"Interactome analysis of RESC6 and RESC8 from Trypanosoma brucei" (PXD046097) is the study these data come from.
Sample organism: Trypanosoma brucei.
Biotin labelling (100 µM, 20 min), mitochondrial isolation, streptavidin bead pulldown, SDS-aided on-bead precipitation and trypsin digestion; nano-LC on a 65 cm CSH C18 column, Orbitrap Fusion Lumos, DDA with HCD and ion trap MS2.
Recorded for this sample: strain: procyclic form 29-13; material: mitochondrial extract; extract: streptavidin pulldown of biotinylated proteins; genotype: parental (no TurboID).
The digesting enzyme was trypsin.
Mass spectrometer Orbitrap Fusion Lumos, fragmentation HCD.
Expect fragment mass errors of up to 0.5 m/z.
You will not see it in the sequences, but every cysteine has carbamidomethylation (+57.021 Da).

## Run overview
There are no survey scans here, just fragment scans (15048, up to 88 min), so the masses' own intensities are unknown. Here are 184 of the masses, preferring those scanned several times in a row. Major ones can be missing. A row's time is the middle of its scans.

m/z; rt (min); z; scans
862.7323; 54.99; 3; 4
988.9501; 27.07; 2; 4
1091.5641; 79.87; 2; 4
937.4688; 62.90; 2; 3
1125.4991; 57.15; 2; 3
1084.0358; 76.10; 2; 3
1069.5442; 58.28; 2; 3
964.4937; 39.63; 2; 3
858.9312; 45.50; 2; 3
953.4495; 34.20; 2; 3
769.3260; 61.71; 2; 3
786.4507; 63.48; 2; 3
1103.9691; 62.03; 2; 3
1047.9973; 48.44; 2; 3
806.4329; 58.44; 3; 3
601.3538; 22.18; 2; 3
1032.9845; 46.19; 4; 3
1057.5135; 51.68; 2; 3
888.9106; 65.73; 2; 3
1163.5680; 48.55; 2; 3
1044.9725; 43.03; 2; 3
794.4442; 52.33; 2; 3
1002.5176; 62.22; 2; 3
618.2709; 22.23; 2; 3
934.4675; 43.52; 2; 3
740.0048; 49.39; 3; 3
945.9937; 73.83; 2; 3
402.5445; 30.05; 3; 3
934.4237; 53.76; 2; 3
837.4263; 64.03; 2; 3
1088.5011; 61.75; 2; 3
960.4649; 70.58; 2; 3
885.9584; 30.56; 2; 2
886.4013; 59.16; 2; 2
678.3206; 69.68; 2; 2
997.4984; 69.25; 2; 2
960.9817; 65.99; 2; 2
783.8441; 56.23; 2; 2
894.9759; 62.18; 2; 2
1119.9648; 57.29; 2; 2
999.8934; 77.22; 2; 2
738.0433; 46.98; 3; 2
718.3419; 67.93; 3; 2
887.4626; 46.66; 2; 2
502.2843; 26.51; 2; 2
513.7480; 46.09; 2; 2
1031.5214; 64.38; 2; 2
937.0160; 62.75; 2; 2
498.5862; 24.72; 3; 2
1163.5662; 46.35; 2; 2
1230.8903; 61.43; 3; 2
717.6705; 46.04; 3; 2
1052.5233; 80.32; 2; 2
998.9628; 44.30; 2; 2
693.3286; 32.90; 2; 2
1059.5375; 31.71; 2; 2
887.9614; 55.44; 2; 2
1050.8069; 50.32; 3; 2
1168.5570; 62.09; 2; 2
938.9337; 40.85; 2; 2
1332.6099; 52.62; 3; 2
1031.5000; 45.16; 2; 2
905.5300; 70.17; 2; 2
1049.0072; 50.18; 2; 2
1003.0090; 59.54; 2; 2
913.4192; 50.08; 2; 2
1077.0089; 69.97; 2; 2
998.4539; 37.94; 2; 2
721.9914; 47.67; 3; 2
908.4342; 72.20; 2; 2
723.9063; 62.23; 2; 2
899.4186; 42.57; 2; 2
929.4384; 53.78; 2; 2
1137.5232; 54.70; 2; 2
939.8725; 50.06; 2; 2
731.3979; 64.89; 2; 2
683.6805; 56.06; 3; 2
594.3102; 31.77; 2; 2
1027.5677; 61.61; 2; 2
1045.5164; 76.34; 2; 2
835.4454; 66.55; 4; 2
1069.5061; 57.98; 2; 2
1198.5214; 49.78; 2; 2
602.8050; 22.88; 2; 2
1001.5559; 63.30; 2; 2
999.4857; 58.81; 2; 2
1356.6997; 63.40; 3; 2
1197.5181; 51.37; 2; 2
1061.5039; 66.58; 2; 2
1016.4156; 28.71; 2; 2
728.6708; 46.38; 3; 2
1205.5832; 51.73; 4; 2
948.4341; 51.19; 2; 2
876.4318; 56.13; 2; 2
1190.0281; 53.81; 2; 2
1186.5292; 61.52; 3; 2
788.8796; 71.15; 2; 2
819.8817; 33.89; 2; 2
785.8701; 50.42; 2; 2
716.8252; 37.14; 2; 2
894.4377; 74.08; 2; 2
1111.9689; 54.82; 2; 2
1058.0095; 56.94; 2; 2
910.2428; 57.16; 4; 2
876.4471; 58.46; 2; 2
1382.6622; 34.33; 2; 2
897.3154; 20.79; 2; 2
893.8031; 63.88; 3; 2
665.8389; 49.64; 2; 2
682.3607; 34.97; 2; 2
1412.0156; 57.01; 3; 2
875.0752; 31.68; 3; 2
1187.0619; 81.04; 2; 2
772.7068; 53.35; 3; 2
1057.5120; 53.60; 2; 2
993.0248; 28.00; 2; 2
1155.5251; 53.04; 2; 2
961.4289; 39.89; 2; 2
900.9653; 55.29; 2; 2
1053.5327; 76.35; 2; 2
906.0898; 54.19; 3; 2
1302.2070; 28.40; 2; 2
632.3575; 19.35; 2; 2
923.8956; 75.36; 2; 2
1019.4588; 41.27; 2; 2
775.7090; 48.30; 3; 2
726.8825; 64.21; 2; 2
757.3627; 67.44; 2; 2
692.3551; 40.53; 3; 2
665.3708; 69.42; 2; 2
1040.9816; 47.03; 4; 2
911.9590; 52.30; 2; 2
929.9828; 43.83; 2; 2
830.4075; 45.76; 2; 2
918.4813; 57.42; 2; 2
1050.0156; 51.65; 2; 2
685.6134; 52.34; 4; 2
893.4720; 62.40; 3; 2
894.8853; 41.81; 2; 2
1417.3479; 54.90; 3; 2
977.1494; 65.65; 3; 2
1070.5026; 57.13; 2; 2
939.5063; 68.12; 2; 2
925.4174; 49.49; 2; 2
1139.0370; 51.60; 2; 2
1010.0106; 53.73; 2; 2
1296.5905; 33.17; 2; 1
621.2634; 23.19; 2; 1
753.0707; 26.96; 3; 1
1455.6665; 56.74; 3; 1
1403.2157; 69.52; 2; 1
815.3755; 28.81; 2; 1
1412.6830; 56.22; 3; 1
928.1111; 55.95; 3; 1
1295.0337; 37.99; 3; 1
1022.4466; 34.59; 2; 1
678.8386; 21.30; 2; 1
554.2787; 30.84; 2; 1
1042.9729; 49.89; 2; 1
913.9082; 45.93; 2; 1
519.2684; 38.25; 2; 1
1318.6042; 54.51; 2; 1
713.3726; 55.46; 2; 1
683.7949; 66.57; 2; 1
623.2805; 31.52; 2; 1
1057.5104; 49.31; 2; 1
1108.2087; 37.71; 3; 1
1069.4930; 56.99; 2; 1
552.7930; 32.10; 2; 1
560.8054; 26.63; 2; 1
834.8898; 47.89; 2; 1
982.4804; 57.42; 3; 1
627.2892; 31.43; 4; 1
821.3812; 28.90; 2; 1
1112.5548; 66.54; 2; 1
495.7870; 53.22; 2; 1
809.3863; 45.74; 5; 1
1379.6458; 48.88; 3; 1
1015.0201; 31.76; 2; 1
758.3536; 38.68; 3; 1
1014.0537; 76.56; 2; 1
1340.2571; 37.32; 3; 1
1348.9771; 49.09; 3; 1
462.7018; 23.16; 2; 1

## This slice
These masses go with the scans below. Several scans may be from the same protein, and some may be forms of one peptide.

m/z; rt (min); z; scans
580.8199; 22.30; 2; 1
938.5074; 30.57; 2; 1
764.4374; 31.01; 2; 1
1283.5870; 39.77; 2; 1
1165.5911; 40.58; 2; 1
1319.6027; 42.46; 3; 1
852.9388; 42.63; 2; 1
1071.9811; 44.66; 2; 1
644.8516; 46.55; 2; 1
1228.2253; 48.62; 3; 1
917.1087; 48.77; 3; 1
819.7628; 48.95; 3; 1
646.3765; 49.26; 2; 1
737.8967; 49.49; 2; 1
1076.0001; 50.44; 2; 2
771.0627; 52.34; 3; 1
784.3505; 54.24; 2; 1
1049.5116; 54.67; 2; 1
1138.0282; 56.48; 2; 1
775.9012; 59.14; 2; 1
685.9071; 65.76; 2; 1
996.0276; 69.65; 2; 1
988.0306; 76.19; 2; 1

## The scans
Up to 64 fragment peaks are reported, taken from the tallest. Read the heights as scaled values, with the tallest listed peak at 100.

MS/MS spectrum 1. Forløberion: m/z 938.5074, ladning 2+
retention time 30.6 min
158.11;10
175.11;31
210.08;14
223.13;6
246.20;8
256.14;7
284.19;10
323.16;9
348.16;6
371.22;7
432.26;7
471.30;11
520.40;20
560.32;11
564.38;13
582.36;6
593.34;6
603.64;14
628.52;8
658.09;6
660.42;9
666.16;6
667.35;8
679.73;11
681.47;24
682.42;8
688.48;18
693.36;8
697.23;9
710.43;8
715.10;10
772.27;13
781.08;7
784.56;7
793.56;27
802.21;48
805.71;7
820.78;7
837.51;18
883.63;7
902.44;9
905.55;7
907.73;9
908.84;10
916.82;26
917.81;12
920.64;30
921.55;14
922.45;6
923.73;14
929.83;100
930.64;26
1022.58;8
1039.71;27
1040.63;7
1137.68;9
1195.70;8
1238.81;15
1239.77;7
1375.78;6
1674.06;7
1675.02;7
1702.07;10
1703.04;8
ID: SSVPLHTDTTRPLPGAAR - 0.99
From: Trichohyalin-plectin-homology domain-containing protein (Tb11.01.2800, Q383H7)
Fragment assignments:
| m/z | ion |
|---|---|
| 471.30 | y5 |
| 681.47 | y7 |
| 1039.71 | y10 |
| 628.52 | y12++ |
| 697.23 | y13++ |
| 802.21 | y15++ |
| 1702.07 | y16 |
| 371.22 | b4 |
| 1195.70 | b11 |
| 920.64 | y9-H2O |
| 1022.58 | y10-NH3 |
| 1137.68 | y11-NH3 |
| 1375.78 | y13-NH3 |
| 256.14 | b3-H2O |
| 593.34 | a6 |
| 1674.06 | a17 |
| 158.11 | y1-NH3 or b2-NH3 |
| 175.11 | b2 or y1 |
| 246.20 | y2 or a3 |
| 520.40 | y10++ or b10++ |
| 837.51 | y8 or b8 |
| 929.83 | p-H2O++ |
| 682.42 | y7 13C |
| 1040.63 | y10 13C |
| 1703.04 | y16 13C |

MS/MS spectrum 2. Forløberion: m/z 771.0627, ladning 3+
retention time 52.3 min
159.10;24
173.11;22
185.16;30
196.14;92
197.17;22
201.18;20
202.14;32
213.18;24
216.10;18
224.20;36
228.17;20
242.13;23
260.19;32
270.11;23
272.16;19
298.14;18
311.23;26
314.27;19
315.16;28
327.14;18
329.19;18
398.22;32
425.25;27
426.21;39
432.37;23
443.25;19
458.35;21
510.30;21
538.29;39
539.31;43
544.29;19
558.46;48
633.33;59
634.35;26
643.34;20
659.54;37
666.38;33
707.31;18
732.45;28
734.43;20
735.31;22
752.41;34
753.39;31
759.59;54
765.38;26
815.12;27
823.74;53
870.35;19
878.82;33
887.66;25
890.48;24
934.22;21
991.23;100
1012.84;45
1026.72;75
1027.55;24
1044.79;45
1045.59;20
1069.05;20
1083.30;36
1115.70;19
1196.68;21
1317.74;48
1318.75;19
ID: no peptide assigned

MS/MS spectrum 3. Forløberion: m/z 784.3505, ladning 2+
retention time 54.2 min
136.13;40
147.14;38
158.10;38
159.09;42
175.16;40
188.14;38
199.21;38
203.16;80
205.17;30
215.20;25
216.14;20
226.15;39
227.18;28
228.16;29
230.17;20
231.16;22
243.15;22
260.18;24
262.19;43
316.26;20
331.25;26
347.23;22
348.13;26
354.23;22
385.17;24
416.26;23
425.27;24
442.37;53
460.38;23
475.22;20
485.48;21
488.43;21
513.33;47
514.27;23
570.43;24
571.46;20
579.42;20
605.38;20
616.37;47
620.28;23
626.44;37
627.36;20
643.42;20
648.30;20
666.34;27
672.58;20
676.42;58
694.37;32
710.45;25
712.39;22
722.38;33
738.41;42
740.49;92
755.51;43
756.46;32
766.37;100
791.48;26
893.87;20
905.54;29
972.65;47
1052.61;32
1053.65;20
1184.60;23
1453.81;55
ID: unidentified

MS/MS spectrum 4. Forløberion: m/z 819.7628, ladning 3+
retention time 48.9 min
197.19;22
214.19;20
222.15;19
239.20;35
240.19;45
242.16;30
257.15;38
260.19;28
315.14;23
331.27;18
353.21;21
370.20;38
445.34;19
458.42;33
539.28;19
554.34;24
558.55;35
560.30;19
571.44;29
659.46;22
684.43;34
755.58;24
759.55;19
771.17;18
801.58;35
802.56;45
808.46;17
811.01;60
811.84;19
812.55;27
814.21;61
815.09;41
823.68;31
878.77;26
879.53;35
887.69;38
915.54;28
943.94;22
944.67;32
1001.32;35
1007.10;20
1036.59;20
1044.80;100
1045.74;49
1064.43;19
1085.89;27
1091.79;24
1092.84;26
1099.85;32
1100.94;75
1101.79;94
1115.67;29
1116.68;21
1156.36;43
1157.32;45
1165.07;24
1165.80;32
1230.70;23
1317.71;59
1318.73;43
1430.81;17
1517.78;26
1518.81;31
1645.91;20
ID: KQISNLQQSISDAEQRGENALK - 0.99
From: Keratin, type II cytoskeletal 1 (KRT1, P04264, Homo sapiens) (or a close relative), a common contaminant
Fragment assignments:
| m/z | ion |
|---|---|
| 260.19 | y2 |
| 331.27 | y3 |
| 445.34 | y4 |
| 915.54 | y8 |
| 458.42 | y8++ |
| 1115.67 | y10 |
| 558.55 | y10++ |
| 1230.70 | y11 |
| 1317.71 | y12 |
| 659.46 | y12++ |
| 1430.81 | y13 |
| 1517.78 | y14 |
| 759.55 | y14++ |
| 1645.91 | y15 |
| 823.68 | y15++ |
| 887.69 | y16++ |
| 943.94 | y17++ |
| 1001.32 | y18++ |
| 1044.80 | y19++ |
| 1100.94 | y20++ |
| 1165.07 | y21++ |
| 257.15 | b2 |
| 370.20 | b3 |
| 571.44 | b5 |
| 684.43 | b6 |
| 812.55 | b7 |
| 1007.10 | b18++ |
| 1064.43 | b19++ |
| 1099.85 | b20++ |
| 1156.36 | b21++ |
| 242.16 | y2-H2O |
| 239.20 | b2-H2O |
| 240.19 | b2-NH3 |
| 353.21 | b3-NH3 |
| 554.34 | b5-NH3 |
| 1116.68 | y10 13C |
| 1318.73 | y12 13C |

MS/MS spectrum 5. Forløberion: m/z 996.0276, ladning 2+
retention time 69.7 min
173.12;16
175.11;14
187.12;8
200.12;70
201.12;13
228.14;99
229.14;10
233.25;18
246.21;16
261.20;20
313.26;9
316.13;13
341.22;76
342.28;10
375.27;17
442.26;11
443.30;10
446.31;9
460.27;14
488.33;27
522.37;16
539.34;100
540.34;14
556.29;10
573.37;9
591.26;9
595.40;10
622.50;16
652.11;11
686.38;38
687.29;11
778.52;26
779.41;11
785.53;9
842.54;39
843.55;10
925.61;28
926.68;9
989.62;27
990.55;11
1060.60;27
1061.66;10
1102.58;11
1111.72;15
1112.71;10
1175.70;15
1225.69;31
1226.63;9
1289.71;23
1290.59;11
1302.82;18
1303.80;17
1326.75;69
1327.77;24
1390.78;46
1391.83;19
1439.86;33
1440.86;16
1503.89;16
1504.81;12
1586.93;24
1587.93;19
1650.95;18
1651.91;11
ID: NIIFLTNDAFGVM[Oxidation]PPVAR - 0.99
From: Phosphoenolpyruvate carboxykinase (ATP), glycosomal (P13735)
Fragment assignments:
| m/z | ion |
|---|---|
| 175.11 | y1 |
| 246.21 | y2 |
| 442.26 | y4 |
| 539.34 | y5 |
| 686.38 | y6 |
| 785.53 | y7 |
| 842.54 | y8 |
| 989.62 | y9 |
| 1060.60 | y10 |
| 1175.70 | y11 |
| 1289.71 | y12 |
| 1390.78 | y13 |
| 1503.89 | y14 |
| 1650.95 | y15 |
| 228.14 | b2 |
| 341.22 | b3 |
| 488.33 | b4 |
| 522.37 | y5-NH3 |
| 200.12 | a2 |
| 313.26 | a3 |
| 460.27 | a4 |
| 573.37 | a5 |
| 540.34 | y5 13C |
| 687.29 | y6 13C |
| 843.55 | y8 13C |
| 990.55 | y9 13C |
| 1061.66 | y10 13C |
| 1290.59 | y12 13C |
| 1391.83 | y13 13C |
| 1504.81 | y14 13C |
| 1651.91 | y15 13C |

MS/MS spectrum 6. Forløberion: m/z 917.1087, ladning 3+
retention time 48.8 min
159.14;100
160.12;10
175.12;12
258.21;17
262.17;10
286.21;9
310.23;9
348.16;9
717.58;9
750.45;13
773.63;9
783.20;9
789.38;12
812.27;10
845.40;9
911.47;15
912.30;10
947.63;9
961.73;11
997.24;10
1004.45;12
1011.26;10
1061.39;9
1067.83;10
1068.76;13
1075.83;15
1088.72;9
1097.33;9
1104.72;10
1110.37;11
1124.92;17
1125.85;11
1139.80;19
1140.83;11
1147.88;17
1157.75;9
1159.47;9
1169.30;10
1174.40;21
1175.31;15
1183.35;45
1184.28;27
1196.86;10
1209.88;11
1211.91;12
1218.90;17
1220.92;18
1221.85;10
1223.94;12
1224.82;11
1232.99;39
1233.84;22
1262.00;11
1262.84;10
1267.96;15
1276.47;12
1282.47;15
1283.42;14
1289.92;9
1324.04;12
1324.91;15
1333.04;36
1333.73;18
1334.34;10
ID: no peptide assigned

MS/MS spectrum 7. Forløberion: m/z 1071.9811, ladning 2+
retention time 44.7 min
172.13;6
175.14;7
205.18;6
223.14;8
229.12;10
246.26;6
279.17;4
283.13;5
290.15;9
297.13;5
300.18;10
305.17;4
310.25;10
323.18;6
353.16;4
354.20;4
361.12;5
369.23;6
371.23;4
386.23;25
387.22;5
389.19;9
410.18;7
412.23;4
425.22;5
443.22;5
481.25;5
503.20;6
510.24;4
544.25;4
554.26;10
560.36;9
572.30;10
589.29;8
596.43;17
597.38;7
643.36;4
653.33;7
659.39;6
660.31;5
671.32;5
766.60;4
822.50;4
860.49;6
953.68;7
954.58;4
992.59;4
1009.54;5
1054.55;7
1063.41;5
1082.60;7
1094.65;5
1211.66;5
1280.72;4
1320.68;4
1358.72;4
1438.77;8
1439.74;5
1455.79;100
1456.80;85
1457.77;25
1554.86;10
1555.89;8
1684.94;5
ID: NGGACEVPFEENNEPIPNR - 0.99
From: Aquaglyceroporin-1 (AQP1, Q6ZXT4)
Fragment assignments:
| m/z | ion |
|---|---|
| 175.14 | y1 |
| 386.23 | y3 |
| 596.43 | y5 |
| 953.68 | y8 |
| 1082.60 | y9 |
| 1211.66 | y10 |
| 1358.72 | y11 |
| 1455.79 | y12 |
| 1554.86 | y13 |
| 172.13 | b2 |
| 229.12 | b3 |
| 300.18 | b4 |
| 589.29 | b6 |
| 369.23 | y3-NH3 |
| 822.50 | y7-NH3 |
| 1438.77 | y12-NH3 |
| 283.13 | b4-NH3 |
| 443.22 | b5-NH3 |
| 572.30 | b6-NH3 |
| 671.32 | b7-NH3 |
| 387.22 | y3 13C |
| 597.38 | y5 13C |
| 954.58 | y8 13C |
| 1439.74 | y12-NH3 13C |
| 1456.80 | y12 13C |
| 1555.89 | y13 13C |

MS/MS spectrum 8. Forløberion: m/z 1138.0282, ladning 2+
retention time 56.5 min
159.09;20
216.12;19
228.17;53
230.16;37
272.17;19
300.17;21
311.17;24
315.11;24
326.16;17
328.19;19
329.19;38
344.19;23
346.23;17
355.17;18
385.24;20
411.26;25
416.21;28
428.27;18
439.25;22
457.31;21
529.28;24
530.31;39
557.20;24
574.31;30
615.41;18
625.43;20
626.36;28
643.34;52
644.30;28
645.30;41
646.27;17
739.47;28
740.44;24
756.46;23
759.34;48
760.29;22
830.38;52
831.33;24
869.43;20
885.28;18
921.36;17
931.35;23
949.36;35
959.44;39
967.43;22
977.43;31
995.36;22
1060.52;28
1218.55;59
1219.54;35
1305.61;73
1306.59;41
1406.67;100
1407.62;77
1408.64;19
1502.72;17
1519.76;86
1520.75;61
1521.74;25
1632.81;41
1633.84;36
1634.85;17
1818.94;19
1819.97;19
ID: no confident match

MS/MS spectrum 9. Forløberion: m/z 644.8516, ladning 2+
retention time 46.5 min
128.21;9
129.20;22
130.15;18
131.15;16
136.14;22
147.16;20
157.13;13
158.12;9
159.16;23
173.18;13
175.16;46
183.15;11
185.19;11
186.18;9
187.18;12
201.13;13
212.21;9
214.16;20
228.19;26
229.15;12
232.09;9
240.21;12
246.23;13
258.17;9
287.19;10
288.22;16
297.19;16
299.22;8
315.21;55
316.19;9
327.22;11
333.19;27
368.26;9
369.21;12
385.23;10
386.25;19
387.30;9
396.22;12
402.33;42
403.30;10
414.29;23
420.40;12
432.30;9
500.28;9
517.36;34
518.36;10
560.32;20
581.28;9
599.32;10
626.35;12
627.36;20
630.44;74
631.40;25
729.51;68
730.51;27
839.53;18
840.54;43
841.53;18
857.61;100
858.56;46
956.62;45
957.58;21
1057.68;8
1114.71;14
ID: SSGTVQVLDNLR - 0.99
From: Hypoxanthine-guanine phosphoribosyltransferase, putative (Tb10.70.6660, Q38CA1)
Fragment assignments:
| m/z | ion |
|---|---|
| 288.22 | y2 |
| 402.33 | y3 |
| 517.36 | y4 |
| 630.44 | y5 |
| 729.51 | y6 |
| 857.61 | y7 |
| 956.62 | y8 |
| 1057.68 | y9 |
| 1114.71 | y10 |
| 232.09 | b3 |
| 333.19 | b4 |
| 432.30 | b5 |
| 560.32 | b6 |
| 500.28 | y4-NH3 |
| 839.53 | y7-H2O |
| 840.54 | y7-NH3 |
| 157.13 | b2-H2O |
| 214.16 | b3-H2O |
| 315.21 | b4-H2O |
| 414.29 | b5-H2O |
| 147.16 | a2 |
| 175.16 | y1 or b2 |
| 403.30 | y3 13C |
| 518.36 | y4 13C |
| 631.40 | y5 13C |
| 730.51 | y6 13C |
| 841.53 | y7-NH3 13C |
| 858.56 | y7 13C |
| 957.58 | y8 13C |

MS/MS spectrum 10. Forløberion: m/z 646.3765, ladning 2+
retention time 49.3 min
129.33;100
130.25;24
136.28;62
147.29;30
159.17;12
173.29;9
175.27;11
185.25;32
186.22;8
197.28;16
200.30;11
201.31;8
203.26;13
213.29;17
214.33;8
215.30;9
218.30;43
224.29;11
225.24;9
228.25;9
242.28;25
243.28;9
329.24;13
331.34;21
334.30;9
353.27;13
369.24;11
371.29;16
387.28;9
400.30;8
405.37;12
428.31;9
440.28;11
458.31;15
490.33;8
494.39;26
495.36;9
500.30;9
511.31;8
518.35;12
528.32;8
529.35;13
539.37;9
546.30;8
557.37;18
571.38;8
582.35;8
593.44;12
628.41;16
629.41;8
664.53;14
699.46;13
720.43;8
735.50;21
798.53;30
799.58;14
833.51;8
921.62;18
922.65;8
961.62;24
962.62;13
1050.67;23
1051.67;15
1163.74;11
ID: KLEWAAVYIAK - 0.99
From: Voltage-dependent anion-selective channel (25N14.5, Q586M2)
Fragment assignments:
| m/z | ion |
|---|---|
| 147.29 | y1 |
| 218.30 | y2 |
| 331.34 | y3 |
| 494.39 | y4 |
| 593.44 | y5 |
| 664.53 | y6 |
| 735.50 | y7 |
| 921.62 | y8 |
| 1050.67 | y9 |
| 1163.74 | y10 |
| 582.35 | y10++ |
| 242.28 | b2 |
| 371.29 | b3 |
| 557.37 | b4 |
| 628.41 | b5 |
| 699.46 | b6 |
| 798.53 | b7 |
| 961.62 | b8 |
| 129.33 | y1-H2O |
| 200.30 | y2-H2O |
| 224.29 | b2-H2O |
| 353.27 | b3-H2O |
| 539.37 | b4-H2O |
| 136.28 | Imm-Y |
| 159.17 | Imm-W |
| 495.36 | y4 13C |
| 629.41 | b5 13C |
| 799.58 | b7 13C |
| 922.65 | y8 13C |
| 962.62 | b8 13C |
| 1051.67 | y9 13C |

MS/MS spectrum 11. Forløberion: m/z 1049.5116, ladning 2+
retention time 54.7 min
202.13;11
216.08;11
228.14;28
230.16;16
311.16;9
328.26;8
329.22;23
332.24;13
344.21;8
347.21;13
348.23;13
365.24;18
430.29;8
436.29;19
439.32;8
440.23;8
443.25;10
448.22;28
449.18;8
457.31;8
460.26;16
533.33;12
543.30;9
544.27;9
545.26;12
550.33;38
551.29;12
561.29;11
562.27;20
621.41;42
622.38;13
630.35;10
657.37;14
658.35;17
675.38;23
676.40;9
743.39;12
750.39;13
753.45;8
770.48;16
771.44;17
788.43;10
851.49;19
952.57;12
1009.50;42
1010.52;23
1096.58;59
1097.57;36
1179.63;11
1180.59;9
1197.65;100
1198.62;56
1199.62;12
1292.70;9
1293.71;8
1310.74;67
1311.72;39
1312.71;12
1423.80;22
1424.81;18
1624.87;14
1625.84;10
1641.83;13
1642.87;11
ID: unassigned

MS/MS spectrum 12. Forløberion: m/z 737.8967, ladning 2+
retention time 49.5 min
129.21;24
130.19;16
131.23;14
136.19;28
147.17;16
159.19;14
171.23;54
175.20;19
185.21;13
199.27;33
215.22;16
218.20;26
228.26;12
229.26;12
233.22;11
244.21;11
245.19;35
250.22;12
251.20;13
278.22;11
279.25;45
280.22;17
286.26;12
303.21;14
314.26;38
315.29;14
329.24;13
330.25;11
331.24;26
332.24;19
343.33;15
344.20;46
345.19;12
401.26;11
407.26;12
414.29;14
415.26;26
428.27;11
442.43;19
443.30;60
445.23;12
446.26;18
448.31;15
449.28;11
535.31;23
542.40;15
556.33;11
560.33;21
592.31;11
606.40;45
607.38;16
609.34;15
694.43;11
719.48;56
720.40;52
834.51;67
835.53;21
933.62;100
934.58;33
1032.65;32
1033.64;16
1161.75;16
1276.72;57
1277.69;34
ID: VVDEVVDIASSSVR - 0.99
From: Dynein heavy chain, putative (Tb03.27F10.490, Q57WX6)
Fragment assignments:
| m/z | ion |
|---|---|
| 175.20 | y1 |
| 448.31 | y4 |
| 535.31 | y5 |
| 606.40 | y6 |
| 719.48 | y7 |
| 834.51 | y8 |
| 933.62 | y9 |
| 1032.65 | y10 |
| 1161.75 | y11 |
| 1276.72 | y12 |
| 199.27 | b2 |
| 314.26 | b3 |
| 443.30 | b4 |
| 542.40 | b5 |
| 343.33 | y3-H2O |
| 171.23 | a2 |
| 286.26 | a3 |
| 415.26 | a4 |
| 607.38 | y6 13C |
| 835.53 | y8 13C |
| 934.58 | y9 13C |
| 1033.64 | y10 13C |
| 1277.69 | y12 13C |

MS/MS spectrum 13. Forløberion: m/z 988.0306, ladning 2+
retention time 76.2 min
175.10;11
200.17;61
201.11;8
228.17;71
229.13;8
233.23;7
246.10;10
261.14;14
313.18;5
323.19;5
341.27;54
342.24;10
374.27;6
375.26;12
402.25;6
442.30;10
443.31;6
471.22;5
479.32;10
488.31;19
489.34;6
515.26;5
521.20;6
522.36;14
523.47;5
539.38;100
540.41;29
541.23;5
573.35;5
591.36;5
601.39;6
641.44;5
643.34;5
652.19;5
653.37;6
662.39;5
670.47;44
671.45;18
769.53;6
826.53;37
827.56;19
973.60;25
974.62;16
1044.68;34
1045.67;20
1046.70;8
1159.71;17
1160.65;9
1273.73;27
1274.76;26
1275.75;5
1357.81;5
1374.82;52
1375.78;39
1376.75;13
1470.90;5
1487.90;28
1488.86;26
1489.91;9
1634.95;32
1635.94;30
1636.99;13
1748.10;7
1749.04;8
Relative to scan 5, the neutral mass is about 15.99 Da lighter. Shared peaks include scan 5's b2, b3, b4, y1, y2, y4 and y5. Shifted by that mass: that scan's y6 to 670.47, y7 to 769.53, y8 to 826.53, y9 to 973.60, y10 to 1044.68.
ID: NIIFLTNDAFGVMPPVAR - 0.99
From: Phosphoenolpyruvate carboxykinase (ATP), glycosomal (P13735)
Fragment assignments:
| m/z | ion |
|---|---|
| 175.10 | y1 |
| 246.10 | y2 |
| 442.30 | y4 |
| 539.38 | y5 |
| 670.47 | y6 |
| 769.53 | y7 |
| 826.53 | y8 |
| 973.60 | y9 |
| 1044.68 | y10 |
| 1159.71 | y11 |
| 1273.73 | y12 |
| 1374.82 | y13 |
| 1487.90 | y14 |
| 1634.95 | y15 |
| 1748.10 | y16 |
| 228.17 | b2 |
| 341.27 | b3 |
| 488.31 | b4 |
| 601.39 | b5 |
| 522.36 | y5-NH3 |
| 653.37 | y6-NH3 |
| 1357.81 | y13-NH3 |
| 1470.90 | y14-NH3 |
| 323.19 | b3-H2O |
| 471.22 | b4-NH3 |
| 200.17 | a2 |
| 313.18 | a3 |
| 573.35 | a5 |
| 489.34 | b4 13C |
| 523.47 | y5-NH3 13C |
| 540.41 | y5 13C |
| 671.45 | y6 13C |
| 827.56 | y8 13C |
| 974.62 | y9 13C |
| 1045.67 | y10 13C |
| 1160.65 | y11 13C |
| 1274.76 | y12 13C |
| 1375.78 | y13 13C |
| 1488.86 | y14 13C |
| 1635.94 | y15 13C |
| 1749.04 | y16 13C |

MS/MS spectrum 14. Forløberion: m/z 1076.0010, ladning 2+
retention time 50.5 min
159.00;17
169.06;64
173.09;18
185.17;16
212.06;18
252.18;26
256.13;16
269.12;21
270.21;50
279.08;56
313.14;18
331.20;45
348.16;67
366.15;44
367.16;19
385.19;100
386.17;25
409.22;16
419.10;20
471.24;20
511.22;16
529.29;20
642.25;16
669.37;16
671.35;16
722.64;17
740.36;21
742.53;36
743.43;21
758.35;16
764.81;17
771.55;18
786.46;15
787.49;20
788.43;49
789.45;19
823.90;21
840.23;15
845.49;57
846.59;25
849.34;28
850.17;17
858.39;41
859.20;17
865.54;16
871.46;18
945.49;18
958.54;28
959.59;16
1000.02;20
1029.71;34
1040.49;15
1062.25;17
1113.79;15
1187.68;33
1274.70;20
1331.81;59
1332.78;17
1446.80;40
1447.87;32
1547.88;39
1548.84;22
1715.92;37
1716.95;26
ID: no reliable match

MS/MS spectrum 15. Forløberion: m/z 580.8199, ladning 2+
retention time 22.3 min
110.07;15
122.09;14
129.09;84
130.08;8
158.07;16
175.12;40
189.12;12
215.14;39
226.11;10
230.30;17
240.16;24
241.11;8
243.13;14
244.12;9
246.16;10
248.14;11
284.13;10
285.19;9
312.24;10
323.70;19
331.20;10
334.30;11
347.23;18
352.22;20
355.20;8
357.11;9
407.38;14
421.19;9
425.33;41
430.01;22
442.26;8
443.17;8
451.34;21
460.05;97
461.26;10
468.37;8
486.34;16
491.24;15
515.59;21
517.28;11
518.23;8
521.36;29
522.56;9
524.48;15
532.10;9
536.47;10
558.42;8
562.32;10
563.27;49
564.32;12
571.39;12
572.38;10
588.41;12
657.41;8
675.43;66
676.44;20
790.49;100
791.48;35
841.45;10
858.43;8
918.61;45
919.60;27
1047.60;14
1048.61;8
ID: LEKDSQLTAR - 0.99
From: Phosphoenolpyruvate carboxykinase (ATP), glycosomal (P13735)
Fragment assignments:
| m/z | ion |
|---|---|
| 175.12 | y1 |
| 246.16 | y2 |
| 347.23 | y3 |
| 588.41 | y5 |
| 675.43 | y6 |
| 790.49 | y7 |
| 918.61 | y8 |
| 460.05 | y8++ |
| 1047.60 | y9 |
| 524.48 | y9++ |
| 243.13 | b2 |
| 486.34 | b4 |
| 442.26 | y4-H2O |
| 571.39 | y5-NH3 |
| 657.41 | y6-H2O |
| 468.37 | b4-H2O |
| 215.14 | a2 |
| 676.44 | y6 13C |
| 791.48 | y7 13C |
| 919.60 | y8 13C |
| 1048.61 | y9 13C |

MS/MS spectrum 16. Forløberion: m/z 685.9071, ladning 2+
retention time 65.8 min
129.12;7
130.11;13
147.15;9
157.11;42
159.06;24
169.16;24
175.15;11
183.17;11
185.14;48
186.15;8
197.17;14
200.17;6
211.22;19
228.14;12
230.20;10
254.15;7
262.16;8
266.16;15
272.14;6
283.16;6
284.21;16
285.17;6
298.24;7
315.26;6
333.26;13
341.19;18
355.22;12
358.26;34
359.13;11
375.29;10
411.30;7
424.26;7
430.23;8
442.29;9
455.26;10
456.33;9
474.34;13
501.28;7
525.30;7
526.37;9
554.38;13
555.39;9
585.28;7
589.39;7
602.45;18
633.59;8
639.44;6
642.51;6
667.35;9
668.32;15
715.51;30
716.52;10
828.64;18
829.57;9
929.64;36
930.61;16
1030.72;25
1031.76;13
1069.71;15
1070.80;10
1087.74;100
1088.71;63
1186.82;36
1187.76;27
ID: SPVGTTLLQVLSR - 0.99
From: very-long-chain (3R)-3-hydroxyacyl-CoA dehydratase (Tb10.406.0290, Q389R7)
Fragment assignments:
| m/z | ion |
|---|---|
| 175.15 | y1 |
| 262.16 | y2 |
| 375.29 | y3 |
| 474.34 | y4 |
| 602.45 | y5 |
| 715.51 | y6 |
| 828.64 | y7 |
| 929.64 | y8 |
| 1030.72 | y9 |
| 1087.74 | y10 |
| 1186.82 | y11 |
| 642.51 | y12++ |
| 185.14 | b2 |
| 284.21 | b3 |
| 341.19 | b4 |
| 442.29 | b5 |
| 1069.71 | y10-H2O |
| 633.59 | y12-H2O++ |
| 266.16 | b3-H2O |
| 424.26 | b5-H2O |
| 525.30 | b6-H2O |
| 639.44 | b7-NH3 |
| 157.11 | a2 |
| 358.26 | y6++ or y3-NH3 |
| 716.52 | y6 13C |
| 829.57 | y7 13C |
| 930.61 | y8 13C |
| 1031.76 | y9 13C |
| 1070.80 | y10-H2O 13C |
| 1088.71 | y10 13C |
| 1187.76 | y11 13C |

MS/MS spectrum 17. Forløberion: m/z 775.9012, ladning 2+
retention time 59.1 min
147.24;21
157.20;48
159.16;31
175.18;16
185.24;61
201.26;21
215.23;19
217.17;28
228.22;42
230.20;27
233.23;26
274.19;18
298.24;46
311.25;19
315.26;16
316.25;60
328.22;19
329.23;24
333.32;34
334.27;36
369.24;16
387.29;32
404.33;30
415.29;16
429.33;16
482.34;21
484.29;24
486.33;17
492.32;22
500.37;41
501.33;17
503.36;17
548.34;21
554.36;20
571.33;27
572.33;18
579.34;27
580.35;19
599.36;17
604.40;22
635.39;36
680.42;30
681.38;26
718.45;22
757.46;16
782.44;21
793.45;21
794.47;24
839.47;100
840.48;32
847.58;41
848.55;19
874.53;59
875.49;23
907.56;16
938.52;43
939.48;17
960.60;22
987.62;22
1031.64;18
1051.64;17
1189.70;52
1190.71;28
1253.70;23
ID: AIISDLVGFSPM[Oxidation]ER - 0.99
From: Ribosomal protein L36, putative (Tb09.244.2725, Q38CY6)
Fragment assignments:
| m/z | ion |
|---|---|
| 175.18 | y1 |
| 548.34 | y4 |
| 635.39 | y5 |
| 782.44 | y6 |
| 839.47 | y7 |
| 938.52 | y8 |
| 1051.64 | y9 |
| 1253.70 | y11 |
| 185.24 | b2 |
| 298.24 | b3 |
| 500.37 | b5 |
| 482.34 | b5-H2O |
| 157.20 | a2 or y1-H2O |
| 501.33 | b5 13C |
| 840.48 | y7 13C |
| 939.48 | y8 13C |

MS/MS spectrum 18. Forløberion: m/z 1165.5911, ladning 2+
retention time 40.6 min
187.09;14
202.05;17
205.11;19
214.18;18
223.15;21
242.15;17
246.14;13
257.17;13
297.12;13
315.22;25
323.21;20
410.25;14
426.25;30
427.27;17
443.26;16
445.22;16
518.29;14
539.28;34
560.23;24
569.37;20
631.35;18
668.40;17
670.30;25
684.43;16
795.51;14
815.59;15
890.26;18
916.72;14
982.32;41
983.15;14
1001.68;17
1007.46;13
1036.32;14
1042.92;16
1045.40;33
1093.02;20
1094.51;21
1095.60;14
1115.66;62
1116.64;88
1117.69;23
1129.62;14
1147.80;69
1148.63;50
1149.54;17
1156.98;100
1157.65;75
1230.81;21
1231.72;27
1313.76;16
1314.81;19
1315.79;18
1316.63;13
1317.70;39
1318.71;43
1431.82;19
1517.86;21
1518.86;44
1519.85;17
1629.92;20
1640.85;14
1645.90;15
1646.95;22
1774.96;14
Against scan 4, the neutral mass is about 127.10 Da lighter. Recurring here: that scan's y4 and y18++. Shifted by that mass: that scan's y15 to 1518.86 (y14 here).
ID: QISNLQQSISDAEQ[Deamidated]RGENALK - 0.95
From: Keratin, type II cytoskeletal 1 (KRT1, P04264, Homo sapiens) (or a close relative), a common contaminant
Fragment assignments:
| m/z | ion |
|---|---|
| 445.22 | y4 |
| 631.35 | y6 |
| 916.72 | y8 |
| 1116.64 | y10 |
| 1231.72 | y11 |
| 1318.71 | y12 |
| 1431.82 | y13 |
| 1518.86 | y14 |
| 1646.95 | y15 |
| 1774.96 | y16 |
| 1001.68 | y18++ |
| 1045.40 | y19++ |
| 242.15 | b2 |
| 443.26 | b4 |
| 684.43 | b6 |
| 1629.92 | y15-NH3 |
| 426.25 | b4-NH3 |
| 539.28 | b5-NH3 |
| 795.51 | b7-NH3 |
| 214.18 | a2 |
| 1036.32 | b19++ or y19-H2O++ |
| 1156.98 | p-H2O++ |
| 1117.69 | y10 13C |
| 1519.85 | y14 13C |

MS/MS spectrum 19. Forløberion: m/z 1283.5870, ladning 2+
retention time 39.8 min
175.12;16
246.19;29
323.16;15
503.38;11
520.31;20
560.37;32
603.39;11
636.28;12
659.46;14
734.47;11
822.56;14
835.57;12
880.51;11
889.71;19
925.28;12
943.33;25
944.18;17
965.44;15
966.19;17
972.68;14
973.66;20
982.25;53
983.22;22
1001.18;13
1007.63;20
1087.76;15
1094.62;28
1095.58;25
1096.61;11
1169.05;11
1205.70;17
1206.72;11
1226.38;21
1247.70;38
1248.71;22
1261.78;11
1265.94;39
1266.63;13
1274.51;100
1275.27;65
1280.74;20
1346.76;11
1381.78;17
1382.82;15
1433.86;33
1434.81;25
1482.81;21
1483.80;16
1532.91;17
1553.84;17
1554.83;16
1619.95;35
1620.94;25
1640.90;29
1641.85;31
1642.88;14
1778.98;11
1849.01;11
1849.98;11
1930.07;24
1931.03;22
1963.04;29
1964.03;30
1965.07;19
ID: MSGECAPNVSVSVSTSHTTISGGGSR with an M+1 precursor - 0.80 or MSGECAPN[Deamidated]VSVSVSTSHTTISGGGSR - 0.10 or none of these - 0.10
From: Keratin, type II cytoskeletal 1 (KRT1, P04264, Homo sapiens) (or a close relative), a common contaminant
Fragment assignments (best match):
| m/z | ion |
|---|---|
| 175.12 | y1 |
| 520.31 | y6 |
| 734.47 | y8 |
| 835.57 | y9 |
| 972.68 | y10 |
| 1247.70 | y13 |
| 1346.76 | y14 |
| 1433.86 | y15 |
| 1532.91 | y16 |
| 1619.95 | y17 |
| 1930.07 | y20 |
| 1001.18 | y21++ |
| 636.28 | b6 |
| 503.38 | y6-NH3 |
| 1274.51 | p-H2O++ |
| 1248.71 | y13 13C |
| 1434.81 | y15 13C |
| 1620.94 | y17 13C |
| 1931.03 | y20 13C |

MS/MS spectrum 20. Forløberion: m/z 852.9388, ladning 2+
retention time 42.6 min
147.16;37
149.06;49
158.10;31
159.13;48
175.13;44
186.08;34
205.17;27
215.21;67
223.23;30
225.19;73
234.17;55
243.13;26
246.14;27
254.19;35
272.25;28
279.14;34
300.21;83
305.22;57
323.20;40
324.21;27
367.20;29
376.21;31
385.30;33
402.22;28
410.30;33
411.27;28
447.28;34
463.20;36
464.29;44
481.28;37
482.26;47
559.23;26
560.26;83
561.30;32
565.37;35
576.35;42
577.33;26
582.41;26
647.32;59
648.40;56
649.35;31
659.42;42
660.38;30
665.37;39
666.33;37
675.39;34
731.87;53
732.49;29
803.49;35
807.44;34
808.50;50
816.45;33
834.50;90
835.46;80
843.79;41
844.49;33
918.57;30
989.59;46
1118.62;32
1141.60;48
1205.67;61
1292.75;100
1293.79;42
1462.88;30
ID: ELGLSSEADKVEAAASK - 0.99
From: Uncharacterized protein (Tb11.02.4120, Q385E4)
Fragment assignments:
| m/z | ion |
|---|---|
| 147.16 | y1 |
| 234.17 | y2 |
| 305.22 | y3 |
| 376.21 | y4 |
| 447.28 | y5 |
| 576.35 | y6 |
| 675.39 | y7 |
| 803.49 | y8 |
| 402.22 | y8++ |
| 918.57 | y9 |
| 989.59 | y10 |
| 1118.62 | y11 |
| 1205.67 | y12 |
| 1292.75 | y13 |
| 1462.88 | y15 |
| 731.87 | y15++ |
| 243.13 | b2 |
| 300.21 | b3 |
| 225.19 | b2-H2O |
| 215.21 | a2 |
| 272.25 | a3 |
| 385.30 | a4 |
| 559.23 | y6-NH3 or a6 |
| 843.79 | p-H2O++ |
| 1293.79 | y13 13C |

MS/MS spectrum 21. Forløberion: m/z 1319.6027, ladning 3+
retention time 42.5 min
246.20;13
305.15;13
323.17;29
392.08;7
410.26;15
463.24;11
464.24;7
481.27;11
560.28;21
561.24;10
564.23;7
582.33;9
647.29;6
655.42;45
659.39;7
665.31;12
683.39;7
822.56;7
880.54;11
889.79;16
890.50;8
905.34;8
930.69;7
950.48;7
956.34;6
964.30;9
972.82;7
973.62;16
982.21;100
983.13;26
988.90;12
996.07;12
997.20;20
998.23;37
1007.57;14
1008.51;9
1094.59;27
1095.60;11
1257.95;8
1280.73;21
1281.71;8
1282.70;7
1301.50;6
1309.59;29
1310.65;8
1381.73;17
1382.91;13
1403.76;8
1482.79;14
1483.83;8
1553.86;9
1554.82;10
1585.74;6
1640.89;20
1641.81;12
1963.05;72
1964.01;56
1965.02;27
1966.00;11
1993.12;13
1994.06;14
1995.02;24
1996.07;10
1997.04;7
ID: none found

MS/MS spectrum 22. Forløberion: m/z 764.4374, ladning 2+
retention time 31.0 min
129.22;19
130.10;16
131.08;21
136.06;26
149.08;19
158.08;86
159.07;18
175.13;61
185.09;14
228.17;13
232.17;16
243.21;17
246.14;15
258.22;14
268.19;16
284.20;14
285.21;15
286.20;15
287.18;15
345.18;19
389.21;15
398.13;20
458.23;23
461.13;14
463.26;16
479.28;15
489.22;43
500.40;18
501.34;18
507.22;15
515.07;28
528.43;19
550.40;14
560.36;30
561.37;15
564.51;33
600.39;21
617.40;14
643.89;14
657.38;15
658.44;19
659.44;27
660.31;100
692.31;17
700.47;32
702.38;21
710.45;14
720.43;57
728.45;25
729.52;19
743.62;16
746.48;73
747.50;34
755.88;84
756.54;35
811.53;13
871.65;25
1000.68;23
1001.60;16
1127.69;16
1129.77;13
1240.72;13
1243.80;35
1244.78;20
ID: KRNEEAAASAVLIR - 0.99
From: Trichohyalin-plectin-homology domain-containing protein (Tb11.01.2800, Q383H7)
Fragment assignments:
| m/z | ion |
|---|---|
| 175.13 | y1 |
| 500.40 | y4 |
| 658.44 | y6 |
| 729.52 | y7 |
| 871.65 | y9 |
| 1000.68 | y10 |
| 1129.77 | y11 |
| 1243.80 | y12 |
| 285.21 | b2 |
| 528.43 | b4 |
| 657.38 | b5 |
| 728.45 | b6 |
| 1127.69 | b11 |
| 564.51 | b11++ |
| 1240.72 | b12 |
| 268.19 | b2-NH3 |
| 710.45 | b6-H2O |
| 700.47 | y13++ or a6 |
| 755.88 | p-H2O++ |
| 1001.60 | y10 13C |
| 1244.78 | y12 13C |

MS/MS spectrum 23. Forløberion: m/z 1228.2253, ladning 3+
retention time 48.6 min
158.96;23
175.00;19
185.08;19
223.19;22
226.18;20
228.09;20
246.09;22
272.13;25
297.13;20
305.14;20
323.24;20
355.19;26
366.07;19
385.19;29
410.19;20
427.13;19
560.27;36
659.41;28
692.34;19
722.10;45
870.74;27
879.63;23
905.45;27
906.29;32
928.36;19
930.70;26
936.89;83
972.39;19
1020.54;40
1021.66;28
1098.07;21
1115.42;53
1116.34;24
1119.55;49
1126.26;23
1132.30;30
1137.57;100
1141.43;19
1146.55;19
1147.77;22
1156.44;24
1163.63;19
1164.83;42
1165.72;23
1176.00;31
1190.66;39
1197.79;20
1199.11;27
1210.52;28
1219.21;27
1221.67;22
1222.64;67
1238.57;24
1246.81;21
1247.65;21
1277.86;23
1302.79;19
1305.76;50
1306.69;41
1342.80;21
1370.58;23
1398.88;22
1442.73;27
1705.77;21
ID: SANPQEKNENELVGDNADN[Deamidated]EAHDAVDVNYWAPR - 0.75 or SANPQEKNENELVGDN[Deamidated]ADNEAHDAVDVNYWAPR - 0.10 or none of these - 0.15
From: Aquaglyceroporin-1 (AQP1, Q6ZXT4)
Fragment assignments (best match):
| m/z | ion |
|---|---|
| 272.13 | y2 |
| 692.34 | y5 |
| 905.45 | y7 |
| 1020.54 | y8 |
| 1119.55 | y9 |
| 560.27 | y9++ |
| 1190.66 | y10 |
| 1305.76 | y11 |
| 1442.73 | y12 |
| 722.10 | y12++ |
| 879.63 | y15++ |
| 936.89 | y16++ |
| 972.39 | y17++ |
| 1115.42 | y20++ |
| 1164.83 | y21++ |
| 1221.67 | y22++ |
| 1705.77 | y30++ |
| 1137.57 | y30+++ |
| 1176.00 | y31+++ |
| 870.74 | b16++ |
| 906.29 | b17++ |
| 1398.88 | y25-H2O++ |
| 1222.64 | p-H2O+++ |
| 1021.66 | y8 13C |
| 1306.69 | y11 13C |

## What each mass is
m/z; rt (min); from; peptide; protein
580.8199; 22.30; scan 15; LEKDSQLTAR; Phosphoenolpyruvate carboxykinase (ATP), glycosomal (P13735)
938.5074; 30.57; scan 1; SSVPLHTDTTRPLPGAAR; Trichohyalin-plectin-homology domain-containing protein (Q383H7)
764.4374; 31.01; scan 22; KRNEEAAASAVLIR; Trichohyalin-plectin-homology domain-containing protein (Q383H7)
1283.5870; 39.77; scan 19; MSGECAPNVSVSVSTSHTTISGGGSR with an M+1 precursor (uncertain); KRT1 of Homo sapiens (or a close relative), a contaminant
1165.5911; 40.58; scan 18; QISNLQQSISDAEQ[Deamidated]RGENALK; KRT1 of Homo sapiens (or a close relative), a contaminant
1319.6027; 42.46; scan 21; unknown; -
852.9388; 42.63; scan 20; ELGLSSEADKVEAAASK; Uncharacterized protein (Q385E4)
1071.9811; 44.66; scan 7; NGGACEVPFEENNEPIPNR; AQP1
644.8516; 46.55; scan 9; SSGTVQVLDNLR; Hypoxanthine-guanine phosphoribosyltransferase, putative (Q38CA1)
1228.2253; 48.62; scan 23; SANPQEKNENELVGDNADN[Deamidated]EAHDAVDVNYWAPR (site uncertain); AQP1
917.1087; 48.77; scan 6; unknown; -
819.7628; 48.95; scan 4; KQISNLQQSISDAEQRGENALK; KRT1 of Homo sapiens (or a close relative), a contaminant
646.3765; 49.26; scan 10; KLEWAAVYIAK; 25N14.5
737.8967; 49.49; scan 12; VVDEVVDIASSSVR; Tb03.27F10.490
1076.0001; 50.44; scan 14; unknown; -
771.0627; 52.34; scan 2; unknown; -
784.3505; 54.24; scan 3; unknown; -
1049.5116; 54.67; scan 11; unknown; -
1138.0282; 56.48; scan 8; unknown; -
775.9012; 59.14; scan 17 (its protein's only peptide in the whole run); AIISDLVGFSPM[Oxidation]ER; Ribosomal protein L36, putative (Q38CY6) (rests on one peptide)
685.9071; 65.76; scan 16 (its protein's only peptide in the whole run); SPVGTTLLQVLSR; very-long-chain (3R)-3-hydroxyacyl-CoA dehydratase (Q389R7) (rests on one peptide)
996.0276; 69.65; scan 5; NIIFLTNDAFGVM[Oxidation]PPVAR; Phosphoenolpyruvate carboxykinase (ATP), glycosomal (P13735)
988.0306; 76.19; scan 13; NIIFLTNDAFGVMPPVAR; Phosphoenolpyruvate carboxykinase (ATP), glycosomal (P13735)

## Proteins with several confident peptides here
- Scans 1 and 22: 2 peptides of Trichohyalin-plectin-homology domain-containing protein (Tb11.01.2800, Q383H7). These scans cover residues 61-78 and 299-312 of its 348 residues.
- Scans 4, 18 and 19: 3 peptides of Keratin, type II cytoskeletal 1 (KRT1, P04264, Homo sapiens), a common contaminant. These scans cover residues 417-438 and 493-518 of its 644 residues.
- Scans 5, 13 and 15: 2 peptides of Phosphoenolpyruvate carboxykinase (ATP), glycosomal (P13735). These scans cover residues 21-30 and 329-346 of its 472 residues.
- Scans 7 and 23: 2 peptides of Aquaglyceroporin-1 (AQP1, Q6ZXT4). These scans cover residues 24-75 of its 321 residues.